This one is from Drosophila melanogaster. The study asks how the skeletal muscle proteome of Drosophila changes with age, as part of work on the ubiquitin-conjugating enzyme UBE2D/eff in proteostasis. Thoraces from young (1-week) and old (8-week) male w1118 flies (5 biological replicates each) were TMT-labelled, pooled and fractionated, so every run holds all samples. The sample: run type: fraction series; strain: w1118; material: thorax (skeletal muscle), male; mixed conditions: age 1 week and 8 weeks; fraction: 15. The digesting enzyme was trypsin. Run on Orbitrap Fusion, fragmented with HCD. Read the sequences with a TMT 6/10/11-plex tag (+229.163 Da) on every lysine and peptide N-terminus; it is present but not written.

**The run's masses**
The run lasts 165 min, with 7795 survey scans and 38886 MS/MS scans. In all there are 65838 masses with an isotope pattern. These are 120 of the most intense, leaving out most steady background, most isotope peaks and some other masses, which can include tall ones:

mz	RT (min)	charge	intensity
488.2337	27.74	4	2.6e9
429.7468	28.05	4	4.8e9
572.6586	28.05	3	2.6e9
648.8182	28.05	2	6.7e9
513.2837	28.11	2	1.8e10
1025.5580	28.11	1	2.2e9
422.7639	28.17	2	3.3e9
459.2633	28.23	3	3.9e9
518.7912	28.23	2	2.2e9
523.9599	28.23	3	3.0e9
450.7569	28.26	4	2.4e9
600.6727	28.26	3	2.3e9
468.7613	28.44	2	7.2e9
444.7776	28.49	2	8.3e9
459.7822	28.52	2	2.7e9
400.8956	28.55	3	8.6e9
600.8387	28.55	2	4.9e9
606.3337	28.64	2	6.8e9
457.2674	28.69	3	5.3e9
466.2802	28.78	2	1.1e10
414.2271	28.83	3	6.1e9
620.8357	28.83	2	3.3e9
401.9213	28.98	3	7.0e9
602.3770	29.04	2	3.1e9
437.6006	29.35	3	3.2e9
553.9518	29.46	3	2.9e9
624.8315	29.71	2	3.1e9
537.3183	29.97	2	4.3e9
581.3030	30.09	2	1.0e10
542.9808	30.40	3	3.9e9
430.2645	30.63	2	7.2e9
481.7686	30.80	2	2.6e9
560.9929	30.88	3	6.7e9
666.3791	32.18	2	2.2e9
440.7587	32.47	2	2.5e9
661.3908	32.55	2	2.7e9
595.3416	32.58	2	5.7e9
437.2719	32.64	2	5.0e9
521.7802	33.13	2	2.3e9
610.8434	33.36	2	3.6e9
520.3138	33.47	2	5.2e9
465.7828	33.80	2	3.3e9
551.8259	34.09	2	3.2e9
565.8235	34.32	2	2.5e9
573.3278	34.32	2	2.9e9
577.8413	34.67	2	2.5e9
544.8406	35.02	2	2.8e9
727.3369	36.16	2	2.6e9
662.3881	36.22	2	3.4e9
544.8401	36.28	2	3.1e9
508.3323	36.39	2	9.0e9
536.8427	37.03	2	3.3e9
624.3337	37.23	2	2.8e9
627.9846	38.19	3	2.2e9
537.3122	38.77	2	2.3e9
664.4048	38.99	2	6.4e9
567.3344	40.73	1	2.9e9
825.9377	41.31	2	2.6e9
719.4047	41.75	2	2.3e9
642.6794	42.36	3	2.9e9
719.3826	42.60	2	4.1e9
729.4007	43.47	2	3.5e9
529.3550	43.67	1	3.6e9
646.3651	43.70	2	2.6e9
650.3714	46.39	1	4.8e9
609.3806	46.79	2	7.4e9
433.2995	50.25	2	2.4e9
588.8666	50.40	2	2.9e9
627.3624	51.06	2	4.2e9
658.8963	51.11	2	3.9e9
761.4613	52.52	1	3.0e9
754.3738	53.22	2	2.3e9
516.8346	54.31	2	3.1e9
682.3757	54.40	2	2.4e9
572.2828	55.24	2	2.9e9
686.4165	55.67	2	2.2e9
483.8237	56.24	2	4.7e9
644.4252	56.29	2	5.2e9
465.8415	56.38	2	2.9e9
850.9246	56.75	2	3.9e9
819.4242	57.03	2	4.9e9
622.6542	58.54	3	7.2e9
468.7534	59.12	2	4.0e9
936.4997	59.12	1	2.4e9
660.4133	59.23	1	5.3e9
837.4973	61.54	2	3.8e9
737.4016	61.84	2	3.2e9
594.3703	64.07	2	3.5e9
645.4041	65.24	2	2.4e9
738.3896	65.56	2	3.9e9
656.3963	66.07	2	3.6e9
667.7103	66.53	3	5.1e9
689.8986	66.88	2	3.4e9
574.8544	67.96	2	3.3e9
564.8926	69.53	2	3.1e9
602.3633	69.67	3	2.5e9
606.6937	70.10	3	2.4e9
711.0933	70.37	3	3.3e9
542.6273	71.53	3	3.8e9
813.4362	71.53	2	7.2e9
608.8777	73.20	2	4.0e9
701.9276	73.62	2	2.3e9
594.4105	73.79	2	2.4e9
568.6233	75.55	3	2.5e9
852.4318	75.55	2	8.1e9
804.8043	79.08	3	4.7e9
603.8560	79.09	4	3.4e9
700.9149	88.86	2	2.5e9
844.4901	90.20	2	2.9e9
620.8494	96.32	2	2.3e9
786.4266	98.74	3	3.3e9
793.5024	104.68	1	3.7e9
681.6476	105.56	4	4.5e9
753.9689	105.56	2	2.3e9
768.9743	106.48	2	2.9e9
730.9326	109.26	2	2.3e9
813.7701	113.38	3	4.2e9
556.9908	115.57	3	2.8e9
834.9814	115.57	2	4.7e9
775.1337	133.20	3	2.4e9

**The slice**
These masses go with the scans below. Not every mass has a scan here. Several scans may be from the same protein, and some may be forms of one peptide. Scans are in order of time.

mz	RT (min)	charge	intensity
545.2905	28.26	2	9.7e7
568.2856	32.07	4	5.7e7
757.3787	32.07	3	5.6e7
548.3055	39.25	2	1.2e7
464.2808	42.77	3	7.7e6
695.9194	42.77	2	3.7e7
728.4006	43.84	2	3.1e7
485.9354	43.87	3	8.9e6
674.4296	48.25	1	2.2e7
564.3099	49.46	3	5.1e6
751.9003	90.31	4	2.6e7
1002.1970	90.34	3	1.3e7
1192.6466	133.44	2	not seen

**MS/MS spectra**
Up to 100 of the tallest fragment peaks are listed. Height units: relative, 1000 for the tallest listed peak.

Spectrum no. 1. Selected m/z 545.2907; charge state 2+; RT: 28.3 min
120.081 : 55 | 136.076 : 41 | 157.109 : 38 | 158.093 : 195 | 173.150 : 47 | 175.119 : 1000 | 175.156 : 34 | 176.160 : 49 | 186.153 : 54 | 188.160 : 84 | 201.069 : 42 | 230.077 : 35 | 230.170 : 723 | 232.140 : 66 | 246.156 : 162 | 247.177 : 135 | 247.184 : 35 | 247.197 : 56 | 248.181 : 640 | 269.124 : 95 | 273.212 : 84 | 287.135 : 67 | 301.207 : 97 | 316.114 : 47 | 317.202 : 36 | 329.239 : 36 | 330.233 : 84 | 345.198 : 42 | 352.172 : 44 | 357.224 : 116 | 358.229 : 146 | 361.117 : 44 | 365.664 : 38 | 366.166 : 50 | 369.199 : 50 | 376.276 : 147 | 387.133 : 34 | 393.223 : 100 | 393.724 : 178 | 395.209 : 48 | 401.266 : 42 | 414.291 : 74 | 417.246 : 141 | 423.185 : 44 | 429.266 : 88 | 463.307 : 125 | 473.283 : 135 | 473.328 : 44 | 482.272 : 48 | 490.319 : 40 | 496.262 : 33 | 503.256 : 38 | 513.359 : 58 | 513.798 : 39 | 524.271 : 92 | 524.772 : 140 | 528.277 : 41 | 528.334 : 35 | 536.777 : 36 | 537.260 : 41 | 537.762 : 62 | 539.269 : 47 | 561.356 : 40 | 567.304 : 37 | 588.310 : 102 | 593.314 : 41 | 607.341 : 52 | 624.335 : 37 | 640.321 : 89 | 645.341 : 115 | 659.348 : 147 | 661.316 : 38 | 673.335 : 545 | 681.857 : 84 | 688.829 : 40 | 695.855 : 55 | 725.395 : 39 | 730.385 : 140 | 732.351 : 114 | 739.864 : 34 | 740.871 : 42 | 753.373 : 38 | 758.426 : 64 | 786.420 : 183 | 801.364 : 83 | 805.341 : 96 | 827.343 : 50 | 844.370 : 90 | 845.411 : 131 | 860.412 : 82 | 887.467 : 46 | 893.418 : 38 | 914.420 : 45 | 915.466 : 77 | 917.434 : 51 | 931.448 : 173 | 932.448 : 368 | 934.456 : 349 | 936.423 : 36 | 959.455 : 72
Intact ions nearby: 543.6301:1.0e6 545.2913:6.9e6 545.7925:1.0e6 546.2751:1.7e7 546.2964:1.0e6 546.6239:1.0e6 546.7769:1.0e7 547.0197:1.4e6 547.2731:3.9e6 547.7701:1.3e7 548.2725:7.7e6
Leading candidate: QADEIER (0.40)
Source protein: Actin-related protein 2/3 complex subunit 4 (Arpc4, Q9VMH2), if the peptide is right
Peaks accounted for: 157.11 [y1-H2O], 158.09 [y1-NH3], 175.12 [y1], 230.17 [tag ion], 287.14 [y2-NH3], 316.11 [internal ADE], 330.23 [a1], 358.23 [b1], 417.25 [y3], 429.27 [b2], 528.28 [y4-H2O], 536.78 [precursor-NH3++], 645.34 [a4], 661.32 [y5], 673.34 [b4], 732.35 [y6], 758.43 [a5], 786.42 [b5], 887.47 [a6], 915.47 [b6]

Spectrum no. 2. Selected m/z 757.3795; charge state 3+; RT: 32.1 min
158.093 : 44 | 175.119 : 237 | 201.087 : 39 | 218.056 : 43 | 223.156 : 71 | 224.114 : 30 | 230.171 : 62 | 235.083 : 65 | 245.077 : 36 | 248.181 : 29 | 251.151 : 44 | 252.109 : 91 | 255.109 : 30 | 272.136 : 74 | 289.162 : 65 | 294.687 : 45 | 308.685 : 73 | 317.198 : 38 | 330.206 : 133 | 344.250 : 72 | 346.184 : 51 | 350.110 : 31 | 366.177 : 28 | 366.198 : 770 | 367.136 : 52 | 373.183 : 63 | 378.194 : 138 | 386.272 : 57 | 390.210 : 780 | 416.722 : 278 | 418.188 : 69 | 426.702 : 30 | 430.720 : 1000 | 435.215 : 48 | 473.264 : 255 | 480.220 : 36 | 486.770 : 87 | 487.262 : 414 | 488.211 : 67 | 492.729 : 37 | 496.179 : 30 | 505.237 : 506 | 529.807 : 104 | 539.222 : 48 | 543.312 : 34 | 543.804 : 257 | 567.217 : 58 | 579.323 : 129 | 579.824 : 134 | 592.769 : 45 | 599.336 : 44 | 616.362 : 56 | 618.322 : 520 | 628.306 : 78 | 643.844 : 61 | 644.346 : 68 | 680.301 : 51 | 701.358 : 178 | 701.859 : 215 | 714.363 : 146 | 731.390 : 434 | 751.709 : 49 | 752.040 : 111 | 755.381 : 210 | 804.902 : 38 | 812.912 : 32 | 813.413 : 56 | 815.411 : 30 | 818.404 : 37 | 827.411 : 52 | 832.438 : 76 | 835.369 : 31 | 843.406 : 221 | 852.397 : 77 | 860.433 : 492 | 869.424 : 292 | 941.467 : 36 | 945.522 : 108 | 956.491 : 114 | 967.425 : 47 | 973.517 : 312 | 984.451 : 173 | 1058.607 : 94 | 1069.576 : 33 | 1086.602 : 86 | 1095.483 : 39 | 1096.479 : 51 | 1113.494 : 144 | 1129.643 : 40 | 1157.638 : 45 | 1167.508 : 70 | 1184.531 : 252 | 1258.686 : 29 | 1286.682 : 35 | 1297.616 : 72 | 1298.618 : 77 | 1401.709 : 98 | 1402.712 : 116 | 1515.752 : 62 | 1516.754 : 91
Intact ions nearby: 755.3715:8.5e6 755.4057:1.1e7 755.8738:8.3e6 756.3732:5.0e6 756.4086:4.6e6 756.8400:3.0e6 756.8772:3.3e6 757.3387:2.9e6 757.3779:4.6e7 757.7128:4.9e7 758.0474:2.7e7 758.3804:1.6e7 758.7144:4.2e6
Leading candidate: RTEDEIIAEDNHIDTNR (0.99)
Source protein: GH07444p (Dmel\CG1309, Q9VZF1)
Peaks accounted for: 158.09 [y1-NH3], 175.12 [y1], 201.09 [internal AE], 223.16 [internal HI-CO], 224.11 [internal NH-CO], 230.17 [tag ion], 245.08 [internal ED], 251.15 [internal HI], 252.11 [internal NH], 272.14 [y2-NH3], 289.16 [y2], 308.69 [b3++], 366.18 [internal HID], 366.20 [b4++], 367.14 [internal DNH], 373.18 [y3-NH3], 378.19 [y6++], 386.27 [b1], 390.21 [y3], 426.70 [y7-NH3++], 430.72 [b5++], 435.22 [y7++], 480.22 [internal DNHI], 487.26 [b6++], 488.21 [y4-NH3], 492.73 [y8++], 496.18 [internal EDNH], 505.24 [y4], 543.80 [b7++], 579.32 [b8++], 579.82 [b8++ isotope], 592.77 [y10++], 599.34 [b3-NH3], 616.36 [b3], 618.32 [y5], 643.84 [b9++], 644.35 [b9++ isotope], 701.36 [b10++], 701.86 [b10++ isotope], 714.36 [b4-NH3], 731.39 [b4], 751.71 [precursor-NH3+++], 752.04 [precursor-NH3+++ isotope], 755.38 [y6], 832.44 [a5], 843.41 [b5-NH3], 852.40 [y7-NH3], 860.43 [b5], 869.42 [y7], 945.52 [a6], 956.49 [b6-NH3], 967.43 [y8-NH3], 973.52 [b6], 984.45 [y8], 1058.61 [a7], 1069.58 [b7-NH3], 1086.60 [b7], 1095.48 [y9-H2O], 1096.48 [y9-H2O isotope], 1113.49 [y9], 1129.64 [a8], 1157.64 [b8], 1167.51 [y10-NH3], 1184.53 [y10], 1258.69 [a9], 1286.68 [b9], 1297.62 [y11], 1298.62 [y11 isotope], 1401.71 [b10], 1402.71 [b10 isotope], 1515.75 [b11], 1516.75 [b11 isotope]

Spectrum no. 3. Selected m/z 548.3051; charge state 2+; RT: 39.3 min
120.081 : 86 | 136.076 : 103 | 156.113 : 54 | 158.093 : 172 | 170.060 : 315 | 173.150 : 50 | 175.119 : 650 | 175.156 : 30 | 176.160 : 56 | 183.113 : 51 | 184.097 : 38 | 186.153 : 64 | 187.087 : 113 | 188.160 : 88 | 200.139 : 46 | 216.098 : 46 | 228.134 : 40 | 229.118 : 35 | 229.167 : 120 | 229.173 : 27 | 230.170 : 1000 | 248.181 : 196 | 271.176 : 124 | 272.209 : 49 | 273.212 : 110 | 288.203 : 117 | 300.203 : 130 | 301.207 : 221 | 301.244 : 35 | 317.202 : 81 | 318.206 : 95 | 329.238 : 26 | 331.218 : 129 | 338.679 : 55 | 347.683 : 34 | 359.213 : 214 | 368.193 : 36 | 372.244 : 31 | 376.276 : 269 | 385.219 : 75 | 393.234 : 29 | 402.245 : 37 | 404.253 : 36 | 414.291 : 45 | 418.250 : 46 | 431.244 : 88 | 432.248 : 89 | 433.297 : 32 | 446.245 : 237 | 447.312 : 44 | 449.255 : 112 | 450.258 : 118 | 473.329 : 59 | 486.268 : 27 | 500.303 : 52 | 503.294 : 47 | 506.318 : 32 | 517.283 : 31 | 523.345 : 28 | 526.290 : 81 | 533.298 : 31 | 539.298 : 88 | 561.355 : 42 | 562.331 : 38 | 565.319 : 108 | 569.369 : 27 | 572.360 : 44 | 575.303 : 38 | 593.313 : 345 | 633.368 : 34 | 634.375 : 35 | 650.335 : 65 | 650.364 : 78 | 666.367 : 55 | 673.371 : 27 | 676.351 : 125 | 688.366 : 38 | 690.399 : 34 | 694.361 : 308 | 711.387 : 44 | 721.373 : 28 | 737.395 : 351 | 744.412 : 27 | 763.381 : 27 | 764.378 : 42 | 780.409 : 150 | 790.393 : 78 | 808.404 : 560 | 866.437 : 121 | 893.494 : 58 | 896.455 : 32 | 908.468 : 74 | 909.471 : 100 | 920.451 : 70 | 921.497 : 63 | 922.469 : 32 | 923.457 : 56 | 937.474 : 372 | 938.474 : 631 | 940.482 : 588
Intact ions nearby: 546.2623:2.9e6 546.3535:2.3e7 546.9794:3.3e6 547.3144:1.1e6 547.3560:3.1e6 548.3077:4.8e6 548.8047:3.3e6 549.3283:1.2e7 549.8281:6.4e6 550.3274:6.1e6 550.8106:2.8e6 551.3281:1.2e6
Leading candidate: ESFTNLR (0.99)
Source protein: Protein max (Max, P91664)
Peaks accounted for: 120.08 [Imm-F], 158.09 [y1-NH3], 175.12 [y1], 230.17 [tag ion], 271.18 [y2-NH3], 288.20 [y2], 331.22 [a1], 359.21 [b1], 385.22 [y3-NH3], 402.25 [y3], 418.25 [a2], 446.25 [b2], 486.27 [y4-NH3], 503.29 [y4], 539.30 [precursor-H2O++], 565.32 [a3], 575.30 [b3-H2O], 593.31 [b3], 650.36 [y5], 666.37 [a4], 676.35 [b4-H2O], 694.36 [b4], 737.40 [y6], 780.41 [a5], 790.39 [b5-H2O], 808.40 [b5], 893.49 [a6], 921.50 [b6]

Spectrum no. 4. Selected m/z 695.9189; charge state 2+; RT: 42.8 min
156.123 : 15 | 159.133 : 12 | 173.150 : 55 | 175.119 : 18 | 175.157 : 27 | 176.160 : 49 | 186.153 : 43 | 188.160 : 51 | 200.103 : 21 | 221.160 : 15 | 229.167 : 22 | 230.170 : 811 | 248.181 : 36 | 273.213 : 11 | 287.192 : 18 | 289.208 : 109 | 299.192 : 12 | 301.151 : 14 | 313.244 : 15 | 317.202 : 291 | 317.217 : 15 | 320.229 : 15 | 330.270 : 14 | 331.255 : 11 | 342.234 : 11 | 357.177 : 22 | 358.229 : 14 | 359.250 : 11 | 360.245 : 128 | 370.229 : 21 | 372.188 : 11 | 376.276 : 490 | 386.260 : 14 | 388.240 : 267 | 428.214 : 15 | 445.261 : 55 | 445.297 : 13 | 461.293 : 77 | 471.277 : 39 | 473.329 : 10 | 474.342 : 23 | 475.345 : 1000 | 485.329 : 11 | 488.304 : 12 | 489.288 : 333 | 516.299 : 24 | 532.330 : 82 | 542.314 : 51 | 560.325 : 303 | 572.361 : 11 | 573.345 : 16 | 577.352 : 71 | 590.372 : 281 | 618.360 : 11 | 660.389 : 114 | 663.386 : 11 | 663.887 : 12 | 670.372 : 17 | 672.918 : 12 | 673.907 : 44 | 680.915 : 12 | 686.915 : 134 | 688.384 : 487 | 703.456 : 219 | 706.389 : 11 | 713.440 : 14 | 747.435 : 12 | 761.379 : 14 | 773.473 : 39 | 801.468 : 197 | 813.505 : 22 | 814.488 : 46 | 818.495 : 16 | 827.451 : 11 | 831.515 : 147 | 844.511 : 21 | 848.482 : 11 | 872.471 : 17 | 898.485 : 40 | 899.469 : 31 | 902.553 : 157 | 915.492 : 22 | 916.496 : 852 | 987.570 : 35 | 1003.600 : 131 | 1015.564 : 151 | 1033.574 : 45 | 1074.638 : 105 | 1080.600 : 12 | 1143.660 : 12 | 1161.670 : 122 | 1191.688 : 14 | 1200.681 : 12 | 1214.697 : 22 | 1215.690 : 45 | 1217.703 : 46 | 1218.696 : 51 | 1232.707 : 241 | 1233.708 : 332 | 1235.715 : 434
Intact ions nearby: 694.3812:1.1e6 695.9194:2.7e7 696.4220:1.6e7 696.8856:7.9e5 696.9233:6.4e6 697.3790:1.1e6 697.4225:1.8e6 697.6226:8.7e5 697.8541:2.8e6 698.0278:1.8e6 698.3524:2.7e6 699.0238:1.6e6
Leading candidate: SATAQLDVK (0.99)
Source protein: Acyl-CoA synthetase X3 (Acsx3, Q9VDU1)
Peaks accounted for: 200.10 [internal AQ], 230.17 [tag ion], 289.21 [a1], 301.15 [internal TAQ], 317.20 [b1], 357.18 [internal QLD], 359.25 [y1-NH3], 360.25 [a2], 370.23 [b2-H2O], 372.19 [internal ATAQ], 376.28 [y1], 388.24 [b2], 428.21 [internal AQLD], 461.29 [a3], 471.28 [b3-H2O], 475.35 [y2], 489.29 [b3], 532.33 [a4], 542.31 [b4-H2O], 560.33 [b4], 572.36 [y3-H2O], 573.35 [y3-NH3], 590.37 [y3], 660.39 [a5], 670.37 [b5-H2O], 686.92 [precursor-H2O++], 688.38 [b5], 703.46 [y4], 773.47 [a6], 801.47 [b6], 813.51 [y5-H2O], 814.49 [y5-NH3], 831.52 [y5], 898.49 [b7-H2O], 899.47 [b7-NH3], 902.55 [y6], 916.50 [b7], 987.57 [a8], 1003.60 [y7], 1015.56 [b8], 1074.64 [y8]

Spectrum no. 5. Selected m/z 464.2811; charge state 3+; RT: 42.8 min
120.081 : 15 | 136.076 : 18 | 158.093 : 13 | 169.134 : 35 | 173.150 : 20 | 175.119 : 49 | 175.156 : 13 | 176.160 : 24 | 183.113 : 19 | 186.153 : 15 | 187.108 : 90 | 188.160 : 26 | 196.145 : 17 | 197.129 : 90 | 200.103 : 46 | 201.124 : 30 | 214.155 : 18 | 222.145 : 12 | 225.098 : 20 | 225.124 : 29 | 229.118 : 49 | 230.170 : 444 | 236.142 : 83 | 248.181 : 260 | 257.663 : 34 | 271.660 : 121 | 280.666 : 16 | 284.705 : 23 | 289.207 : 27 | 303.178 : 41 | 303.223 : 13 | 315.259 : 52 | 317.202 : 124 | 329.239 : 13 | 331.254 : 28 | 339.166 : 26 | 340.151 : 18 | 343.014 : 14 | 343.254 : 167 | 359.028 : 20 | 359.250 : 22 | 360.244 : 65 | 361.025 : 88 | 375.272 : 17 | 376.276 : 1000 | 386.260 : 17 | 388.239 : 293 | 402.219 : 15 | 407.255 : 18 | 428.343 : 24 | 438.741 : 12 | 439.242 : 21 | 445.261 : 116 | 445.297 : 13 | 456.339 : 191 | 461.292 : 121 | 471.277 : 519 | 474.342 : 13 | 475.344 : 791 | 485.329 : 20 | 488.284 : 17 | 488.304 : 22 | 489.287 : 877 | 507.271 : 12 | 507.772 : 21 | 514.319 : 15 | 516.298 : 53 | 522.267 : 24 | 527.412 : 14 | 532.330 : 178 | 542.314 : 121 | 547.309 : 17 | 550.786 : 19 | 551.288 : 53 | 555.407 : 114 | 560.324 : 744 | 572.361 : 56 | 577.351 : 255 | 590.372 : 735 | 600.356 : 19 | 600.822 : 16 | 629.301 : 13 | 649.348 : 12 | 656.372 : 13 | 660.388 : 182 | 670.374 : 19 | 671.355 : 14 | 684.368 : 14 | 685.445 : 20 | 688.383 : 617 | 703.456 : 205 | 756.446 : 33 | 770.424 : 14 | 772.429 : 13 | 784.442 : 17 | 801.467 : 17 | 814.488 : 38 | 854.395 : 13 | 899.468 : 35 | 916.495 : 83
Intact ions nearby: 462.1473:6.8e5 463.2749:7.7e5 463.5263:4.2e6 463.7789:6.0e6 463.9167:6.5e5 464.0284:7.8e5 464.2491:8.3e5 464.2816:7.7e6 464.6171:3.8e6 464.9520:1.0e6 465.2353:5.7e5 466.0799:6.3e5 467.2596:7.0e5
The same neutral mass as scan 4, in a different charge state and at about the same time. Shared peaks include that scan's b4, b5, b6, b7, y1, y2, y3 and y4.
Leading candidate: SATAQLDVK (0.99)
Source protein: Acyl-CoA synthetase X3 (Acsx3, Q9VDU1)
Peaks accounted for: 200.10 [internal AQ], 201.12 [internal LD-CO], 229.12 [internal LD], 230.17 [tag ion], 289.21 [a1], 317.20 [b1], 359.25 [y1-NH3], 360.24 [a2], 376.28 [y1], 388.24 [b2], 407.26 [y5-H2O++], 461.29 [a3], 471.28 [b3-H2O], 475.34 [y2], 489.29 [b3], 532.33 [a4], 542.31 [b4-H2O], 560.32 [b4], 572.36 [y3-H2O], 590.37 [y3], 660.39 [a5], 670.37 [b5-H2O], 671.36 [b5-NH3], 685.45 [y4-H2O], 688.38 [b5], 703.46 [y4], 784.44 [b6-NH3], 801.47 [b6], 814.49 [y5-NH3], 899.47 [b7-NH3], 916.50 [b7]

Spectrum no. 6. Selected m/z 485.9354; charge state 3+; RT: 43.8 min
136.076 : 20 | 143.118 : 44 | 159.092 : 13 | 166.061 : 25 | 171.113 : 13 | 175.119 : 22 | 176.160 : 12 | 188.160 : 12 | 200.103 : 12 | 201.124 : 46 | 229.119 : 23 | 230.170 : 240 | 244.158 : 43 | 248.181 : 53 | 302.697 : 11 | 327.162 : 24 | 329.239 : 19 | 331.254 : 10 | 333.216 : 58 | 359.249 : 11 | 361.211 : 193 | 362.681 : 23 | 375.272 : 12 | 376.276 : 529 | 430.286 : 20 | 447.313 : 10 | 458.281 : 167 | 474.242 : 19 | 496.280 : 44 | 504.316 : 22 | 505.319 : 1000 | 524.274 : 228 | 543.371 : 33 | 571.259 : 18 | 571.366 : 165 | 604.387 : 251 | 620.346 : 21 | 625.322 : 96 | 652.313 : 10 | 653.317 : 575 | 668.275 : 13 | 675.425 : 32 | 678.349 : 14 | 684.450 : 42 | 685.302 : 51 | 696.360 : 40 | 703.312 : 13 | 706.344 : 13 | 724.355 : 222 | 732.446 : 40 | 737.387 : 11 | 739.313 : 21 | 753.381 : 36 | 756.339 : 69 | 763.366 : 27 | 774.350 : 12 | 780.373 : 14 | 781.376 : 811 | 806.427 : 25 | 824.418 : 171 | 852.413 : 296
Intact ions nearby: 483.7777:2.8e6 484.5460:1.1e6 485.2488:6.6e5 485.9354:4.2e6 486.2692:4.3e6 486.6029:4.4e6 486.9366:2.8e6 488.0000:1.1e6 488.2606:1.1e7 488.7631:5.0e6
Leading candidate: MYEAGAVEK (0.99)
Source protein: GH07444p (Dmel\CG1309, Q9VZF1)
Peaks accounted for: 136.08 [Imm-Y], 143.12 [internal AV-CO], 171.11 [internal AV], 200.10 [internal AGA], 201.12 [internal VE-CO], 229.12 [internal VE], 230.17 [tag ion], 244.16 [y2-H2O++], 302.70 [y3++], 333.22 [a1], 359.25 [y1-NH3], 361.21 [b1], 376.28 [y1], 496.28 [a2], 505.32 [y2], 524.27 [b2], 604.39 [y3], 625.32 [a3], 653.32 [b3], 675.43 [y4], 696.36 [a4], 706.34 [b4-H2O], 724.36 [b4], 732.45 [y5], 753.38 [a5], 763.37 [b5-H2O], 781.38 [b5], 824.42 [a6], 852.41 [b6]
Probably co-isolated: VEIIANDQGNR (3+), giving 175.12 [y1], 458.28 [b2], 474.24 [y4], 571.37 [b3], 684.45 [b4], 703.31 [y6], 774.35 [y7]

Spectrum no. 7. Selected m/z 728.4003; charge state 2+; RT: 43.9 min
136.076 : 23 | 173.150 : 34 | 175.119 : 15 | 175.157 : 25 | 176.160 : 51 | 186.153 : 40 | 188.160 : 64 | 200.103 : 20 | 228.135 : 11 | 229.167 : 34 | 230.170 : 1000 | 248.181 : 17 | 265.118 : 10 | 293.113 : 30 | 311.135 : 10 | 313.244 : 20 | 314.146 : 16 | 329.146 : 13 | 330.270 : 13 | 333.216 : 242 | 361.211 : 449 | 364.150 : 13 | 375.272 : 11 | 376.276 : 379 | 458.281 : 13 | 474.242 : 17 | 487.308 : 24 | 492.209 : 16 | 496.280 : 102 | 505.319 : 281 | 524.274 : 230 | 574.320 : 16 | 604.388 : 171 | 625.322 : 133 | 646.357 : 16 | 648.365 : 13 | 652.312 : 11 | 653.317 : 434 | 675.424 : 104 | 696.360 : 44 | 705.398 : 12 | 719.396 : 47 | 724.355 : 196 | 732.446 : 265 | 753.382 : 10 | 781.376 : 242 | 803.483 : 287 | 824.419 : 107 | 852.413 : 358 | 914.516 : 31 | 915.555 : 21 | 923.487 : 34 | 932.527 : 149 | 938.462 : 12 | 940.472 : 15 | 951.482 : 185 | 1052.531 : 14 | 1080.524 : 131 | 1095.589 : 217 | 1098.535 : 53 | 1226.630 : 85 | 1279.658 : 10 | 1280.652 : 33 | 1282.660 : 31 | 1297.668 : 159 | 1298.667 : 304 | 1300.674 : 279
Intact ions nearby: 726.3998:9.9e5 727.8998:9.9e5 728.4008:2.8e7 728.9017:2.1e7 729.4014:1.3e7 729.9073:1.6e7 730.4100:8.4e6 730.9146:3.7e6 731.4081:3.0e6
The same neutral mass as scan 6, at another charge and at about the same time. Recurring here: scan 6's b4, b5, b6, y1, y2, y3, y4 and y5.
Leading candidate: MYEAGAVEK (0.99)
Source protein: GH07444p (Dmel\CG1309, Q9VZF1)
Peaks accounted for: 136.08 [Imm-Y], 200.10 [internal AGA], 228.14 [internal GAV], 230.17 [tag ion], 265.12 [internal YE-CO], 293.11 [internal YE], 329.15 [internal EAGA], 333.22 [a1], 361.21 [b1], 364.15 [internal YEA], 376.28 [y1], 487.31 [y2-H2O], 496.28 [a2], 505.32 [y2], 524.27 [b2], 604.39 [y3], 625.32 [a3], 653.32 [b3], 675.42 [y4], 696.36 [a4], 719.40 [precursor-H2O++], 724.36 [b4], 732.45 [y5], 753.38 [a5], 781.38 [b5], 803.48 [y6], 824.42 [a6], 852.41 [b6], 914.52 [y7-H2O], 923.49 [a7], 932.53 [y7], 951.48 [b7], 1052.53 [a8], 1080.52 [b8], 1095.59 [y8]

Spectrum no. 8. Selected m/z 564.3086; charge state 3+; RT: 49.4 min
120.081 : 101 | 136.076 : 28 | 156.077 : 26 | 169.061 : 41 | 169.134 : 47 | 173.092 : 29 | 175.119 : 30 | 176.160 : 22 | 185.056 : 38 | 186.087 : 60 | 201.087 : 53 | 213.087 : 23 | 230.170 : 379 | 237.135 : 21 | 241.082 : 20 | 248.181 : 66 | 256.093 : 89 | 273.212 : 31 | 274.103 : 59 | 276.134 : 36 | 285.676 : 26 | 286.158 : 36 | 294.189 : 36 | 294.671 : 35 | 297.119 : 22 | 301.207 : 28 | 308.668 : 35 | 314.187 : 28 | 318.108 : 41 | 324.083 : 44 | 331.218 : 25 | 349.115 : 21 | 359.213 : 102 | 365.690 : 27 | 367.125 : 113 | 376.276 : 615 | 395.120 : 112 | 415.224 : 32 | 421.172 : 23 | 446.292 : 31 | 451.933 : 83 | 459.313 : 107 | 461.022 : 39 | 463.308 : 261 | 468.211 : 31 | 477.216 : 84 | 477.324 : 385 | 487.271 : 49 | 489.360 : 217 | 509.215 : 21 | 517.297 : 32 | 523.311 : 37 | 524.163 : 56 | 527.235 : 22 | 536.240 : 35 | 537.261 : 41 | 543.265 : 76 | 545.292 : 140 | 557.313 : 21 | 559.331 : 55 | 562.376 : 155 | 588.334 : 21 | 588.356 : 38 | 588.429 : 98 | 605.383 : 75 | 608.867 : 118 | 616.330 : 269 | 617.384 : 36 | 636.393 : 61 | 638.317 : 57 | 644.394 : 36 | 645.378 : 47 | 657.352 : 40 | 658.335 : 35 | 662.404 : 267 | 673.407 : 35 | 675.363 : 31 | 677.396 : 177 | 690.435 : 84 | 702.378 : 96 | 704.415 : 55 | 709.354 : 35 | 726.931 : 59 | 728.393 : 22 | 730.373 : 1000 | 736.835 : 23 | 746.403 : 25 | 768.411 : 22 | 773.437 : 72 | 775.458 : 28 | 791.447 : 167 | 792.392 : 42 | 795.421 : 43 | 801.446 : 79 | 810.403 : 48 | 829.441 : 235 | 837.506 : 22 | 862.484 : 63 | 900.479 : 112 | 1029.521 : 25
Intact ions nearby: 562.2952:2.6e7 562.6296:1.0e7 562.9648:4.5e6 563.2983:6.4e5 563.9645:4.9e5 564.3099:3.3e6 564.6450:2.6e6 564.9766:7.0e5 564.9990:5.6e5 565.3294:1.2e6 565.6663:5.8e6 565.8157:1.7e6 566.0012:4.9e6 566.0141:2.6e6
Leading candidate: EWANVAEGQTK (0.99)
Source protein: Apoptosis and caspase activation inhibitor, isoform A (Aven, Q9VYK8)
Peaks accounted for: 173.09 [internal AE-CO], 186.09 [internal AN], 201.09 [internal AE], 230.17 [tag ion], 294.19 [y3-H2O++], 331.22 [a1], 359.21 [b1], 376.28 [y1], 459.31 [y2-H2O], 477.32 [y2], 517.30 [a2], 545.29 [b2], 588.33 [a3], 588.36 [y3-NH3], 605.38 [y3], 616.33 [b3], 644.39 [y4-H2O], 645.38 [y4-NH3], 662.40 [y4], 702.38 [a4], 730.37 [b4], 773.44 [y5-H2O], 791.45 [y5], 801.45 [a5], 829.44 [b5], 862.48 [y6], 900.48 [b6], 1029.52 [b7]

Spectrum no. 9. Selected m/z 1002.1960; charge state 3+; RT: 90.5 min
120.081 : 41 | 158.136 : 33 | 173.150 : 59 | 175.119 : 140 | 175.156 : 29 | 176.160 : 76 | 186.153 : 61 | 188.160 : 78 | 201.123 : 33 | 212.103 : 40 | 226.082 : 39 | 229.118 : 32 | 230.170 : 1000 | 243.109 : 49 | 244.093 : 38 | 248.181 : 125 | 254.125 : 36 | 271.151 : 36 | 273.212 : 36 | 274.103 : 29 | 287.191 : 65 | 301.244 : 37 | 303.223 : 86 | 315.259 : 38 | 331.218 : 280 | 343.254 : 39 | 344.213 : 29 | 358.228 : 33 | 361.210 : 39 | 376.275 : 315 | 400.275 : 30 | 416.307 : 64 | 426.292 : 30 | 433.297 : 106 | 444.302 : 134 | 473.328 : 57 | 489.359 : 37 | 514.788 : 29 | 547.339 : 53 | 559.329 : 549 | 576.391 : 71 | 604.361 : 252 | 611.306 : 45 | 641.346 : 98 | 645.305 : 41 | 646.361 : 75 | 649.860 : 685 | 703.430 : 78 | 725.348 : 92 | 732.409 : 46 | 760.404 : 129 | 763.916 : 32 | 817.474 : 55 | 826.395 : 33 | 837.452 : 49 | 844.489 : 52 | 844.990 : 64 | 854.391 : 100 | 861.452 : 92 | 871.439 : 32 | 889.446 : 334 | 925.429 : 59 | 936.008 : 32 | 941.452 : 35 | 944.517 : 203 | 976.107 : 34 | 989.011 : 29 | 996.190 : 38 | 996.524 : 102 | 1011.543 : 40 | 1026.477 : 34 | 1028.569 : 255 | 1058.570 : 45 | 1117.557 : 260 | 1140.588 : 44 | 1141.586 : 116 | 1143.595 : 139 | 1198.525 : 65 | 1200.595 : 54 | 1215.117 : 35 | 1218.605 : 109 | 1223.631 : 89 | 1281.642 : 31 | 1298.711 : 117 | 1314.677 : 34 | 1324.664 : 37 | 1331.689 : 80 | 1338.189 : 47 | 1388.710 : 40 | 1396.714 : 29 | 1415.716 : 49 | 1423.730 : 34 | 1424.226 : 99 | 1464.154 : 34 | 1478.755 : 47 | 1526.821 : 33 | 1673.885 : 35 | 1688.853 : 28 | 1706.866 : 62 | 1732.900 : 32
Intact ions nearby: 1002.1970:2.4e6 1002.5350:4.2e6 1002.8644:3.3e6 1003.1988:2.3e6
Leading candidate: TIDSNEIDTLFIDNRPNNVGNGK (0.99)
Source protein: GH07444p (Dmel\CG1309, Q9VZF1)
Peaks accounted for: 120.08 [Imm-F], 201.12 [internal ID-CO], 212.10 [internal PN], 226.08 [internal NE-H2O], 229.12 [internal ID], 230.17 [tag ion], 244.09 [internal NE], 271.15 [internal NR], 303.22 [a1], 331.22 [b1], 376.28 [y1], 416.31 [a2], 426.29 [b2-H2O], 433.30 [y2], 444.30 [b2], 514.79 [y8++], 547.34 [y3], 559.33 [b3], 604.36 [y4], 641.35 [y10-NH3++], 646.36 [b4], 649.86 [y10++], 703.43 [y5], 732.41 [a5], 760.40 [b5], 763.92 [y12++], 817.47 [y6], 837.45 [y13++], 861.45 [a6], 871.44 [b6-H2O], 889.45 [b6], 936.01 [y15-NH3++], 944.52 [y15++], 989.01 [b15++], 996.19 [precursor-H2O+++], 996.52 [precursor-NH3+++], 1011.54 [y8-NH3], 1028.57 [y8], 1058.57 [y17++], 1117.56 [b8], 1200.60 [b9-H2O], 1215.12 [y20-NH3++], 1218.61 [b9], 1223.63 [y20++], 1298.71 [y10], 1331.69 [b10], 1396.71 [y11-NH3], 1478.76 [b11], 1526.82 [y12], 1673.89 [y13], 1688.85 [b13-H2O], 1706.87 [b13]

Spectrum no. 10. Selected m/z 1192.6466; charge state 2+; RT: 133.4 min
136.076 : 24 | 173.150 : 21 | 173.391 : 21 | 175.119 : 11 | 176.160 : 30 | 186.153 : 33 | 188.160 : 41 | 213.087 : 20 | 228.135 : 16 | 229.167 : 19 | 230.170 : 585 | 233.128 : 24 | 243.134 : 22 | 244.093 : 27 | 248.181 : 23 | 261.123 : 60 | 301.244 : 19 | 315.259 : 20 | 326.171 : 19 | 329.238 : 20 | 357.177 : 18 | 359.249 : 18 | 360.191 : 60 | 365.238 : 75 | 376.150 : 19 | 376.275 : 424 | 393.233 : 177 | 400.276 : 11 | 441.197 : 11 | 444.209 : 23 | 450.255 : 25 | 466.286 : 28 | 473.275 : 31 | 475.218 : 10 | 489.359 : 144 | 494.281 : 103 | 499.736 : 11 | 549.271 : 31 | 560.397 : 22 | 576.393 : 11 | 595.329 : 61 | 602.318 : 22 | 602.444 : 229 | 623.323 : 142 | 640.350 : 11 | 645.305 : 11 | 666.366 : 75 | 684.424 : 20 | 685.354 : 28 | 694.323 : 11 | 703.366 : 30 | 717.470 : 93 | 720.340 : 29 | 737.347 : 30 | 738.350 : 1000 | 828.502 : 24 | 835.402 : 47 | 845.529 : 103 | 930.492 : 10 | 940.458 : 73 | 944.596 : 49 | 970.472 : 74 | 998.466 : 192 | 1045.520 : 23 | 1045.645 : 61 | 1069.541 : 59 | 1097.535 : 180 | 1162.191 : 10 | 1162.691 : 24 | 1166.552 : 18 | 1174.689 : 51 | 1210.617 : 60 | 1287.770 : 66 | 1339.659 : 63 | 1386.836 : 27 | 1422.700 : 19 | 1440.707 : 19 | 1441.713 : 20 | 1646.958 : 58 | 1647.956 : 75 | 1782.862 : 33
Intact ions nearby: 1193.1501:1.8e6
Leading candidate: YTEDPYVLETVQDLIK (0.90)
Source protein: Importin-9 (Ipo9, Q9VGP4)
Peaks accounted for: 136.08 [Imm-Y], 213.09 [internal DP], 228.14 [internal VQ], 230.17 [tag ion], 233.13 [internal PY-CO], 243.13 [internal LE], 244.09 [internal QD], 261.12 [internal PY], 357.18 [internal QDL], 359.25 [y1-NH3], 360.19 [internal PYV], 365.24 [a1], 376.15 [internal DPY], 376.28 [y1], 393.23 [b1], 444.21 [internal TVQD], 466.29 [a2], 473.28 [internal PYVL], 475.22 [internal DPYV], 489.36 [y2], 494.28 [b2], 595.33 [a3], 602.32 [internal PYVLE], 602.44 [y3], 623.32 [b3], 703.37 [internal PYVLET], 717.47 [y4], 720.34 [b4-H2O], 738.35 [b4], 828.50 [y5-NH3], 835.40 [b5], 845.53 [y5], 944.60 [y6], 970.47 [a6], 998.47 [b6], 1045.65 [y7], 1069.54 [a7], 1097.54 [b7], 1174.69 [y8], 1210.62 [b8], 1287.77 [y9], 1339.66 [b9], 1386.84 [y10], 1422.70 [b10-H2O], 1440.71 [b10], 1441.71 [b10 isotope], 1646.96 [y12], 1647.96 [y12 isotope], 1782.86 [b13]

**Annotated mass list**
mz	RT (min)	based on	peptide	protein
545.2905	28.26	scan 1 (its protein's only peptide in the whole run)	QADEIER (only a guess)	Arpc4, if the peptide is right (rests on one peptide)
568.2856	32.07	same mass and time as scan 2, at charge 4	RTEDEIIAEDNHIDTNR	GH07444p (Q9VZF1)
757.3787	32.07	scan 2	RTEDEIIAEDNHIDTNR	GH07444p (Q9VZF1)
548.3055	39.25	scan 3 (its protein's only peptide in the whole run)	ESFTNLR	Max (rests on one peptide)
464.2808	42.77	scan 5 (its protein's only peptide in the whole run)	SATAQLDVK	Acsx3 (rests on one peptide)
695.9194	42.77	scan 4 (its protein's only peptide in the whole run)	SATAQLDVK	Acsx3 (rests on one peptide)
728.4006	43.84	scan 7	MYEAGAVEK	GH07444p (Q9VZF1)
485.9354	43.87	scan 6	MYEAGAVEK	GH07444p (Q9VZF1)
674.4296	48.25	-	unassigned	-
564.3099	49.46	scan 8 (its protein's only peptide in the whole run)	EWANVAEGQTK	Aven (rests on one peptide)
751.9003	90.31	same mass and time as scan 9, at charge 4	TIDSNEIDTLFIDNRPNNVGNGK	GH07444p (Q9VZF1)
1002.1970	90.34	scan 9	TIDSNEIDTLFIDNRPNNVGNGK	GH07444p (Q9VZF1)
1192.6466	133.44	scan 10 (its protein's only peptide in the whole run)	YTEDPYVLETVQDLIK	Ipo9 (rests on one peptide)

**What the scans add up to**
- Scans 2, 6, 7 and 9: 3 peptides of GH07444p (Dmel\CG1309, Q9VZF1). These scans cover residues 26-34, 221-243 and 391-407 of its 524 residues.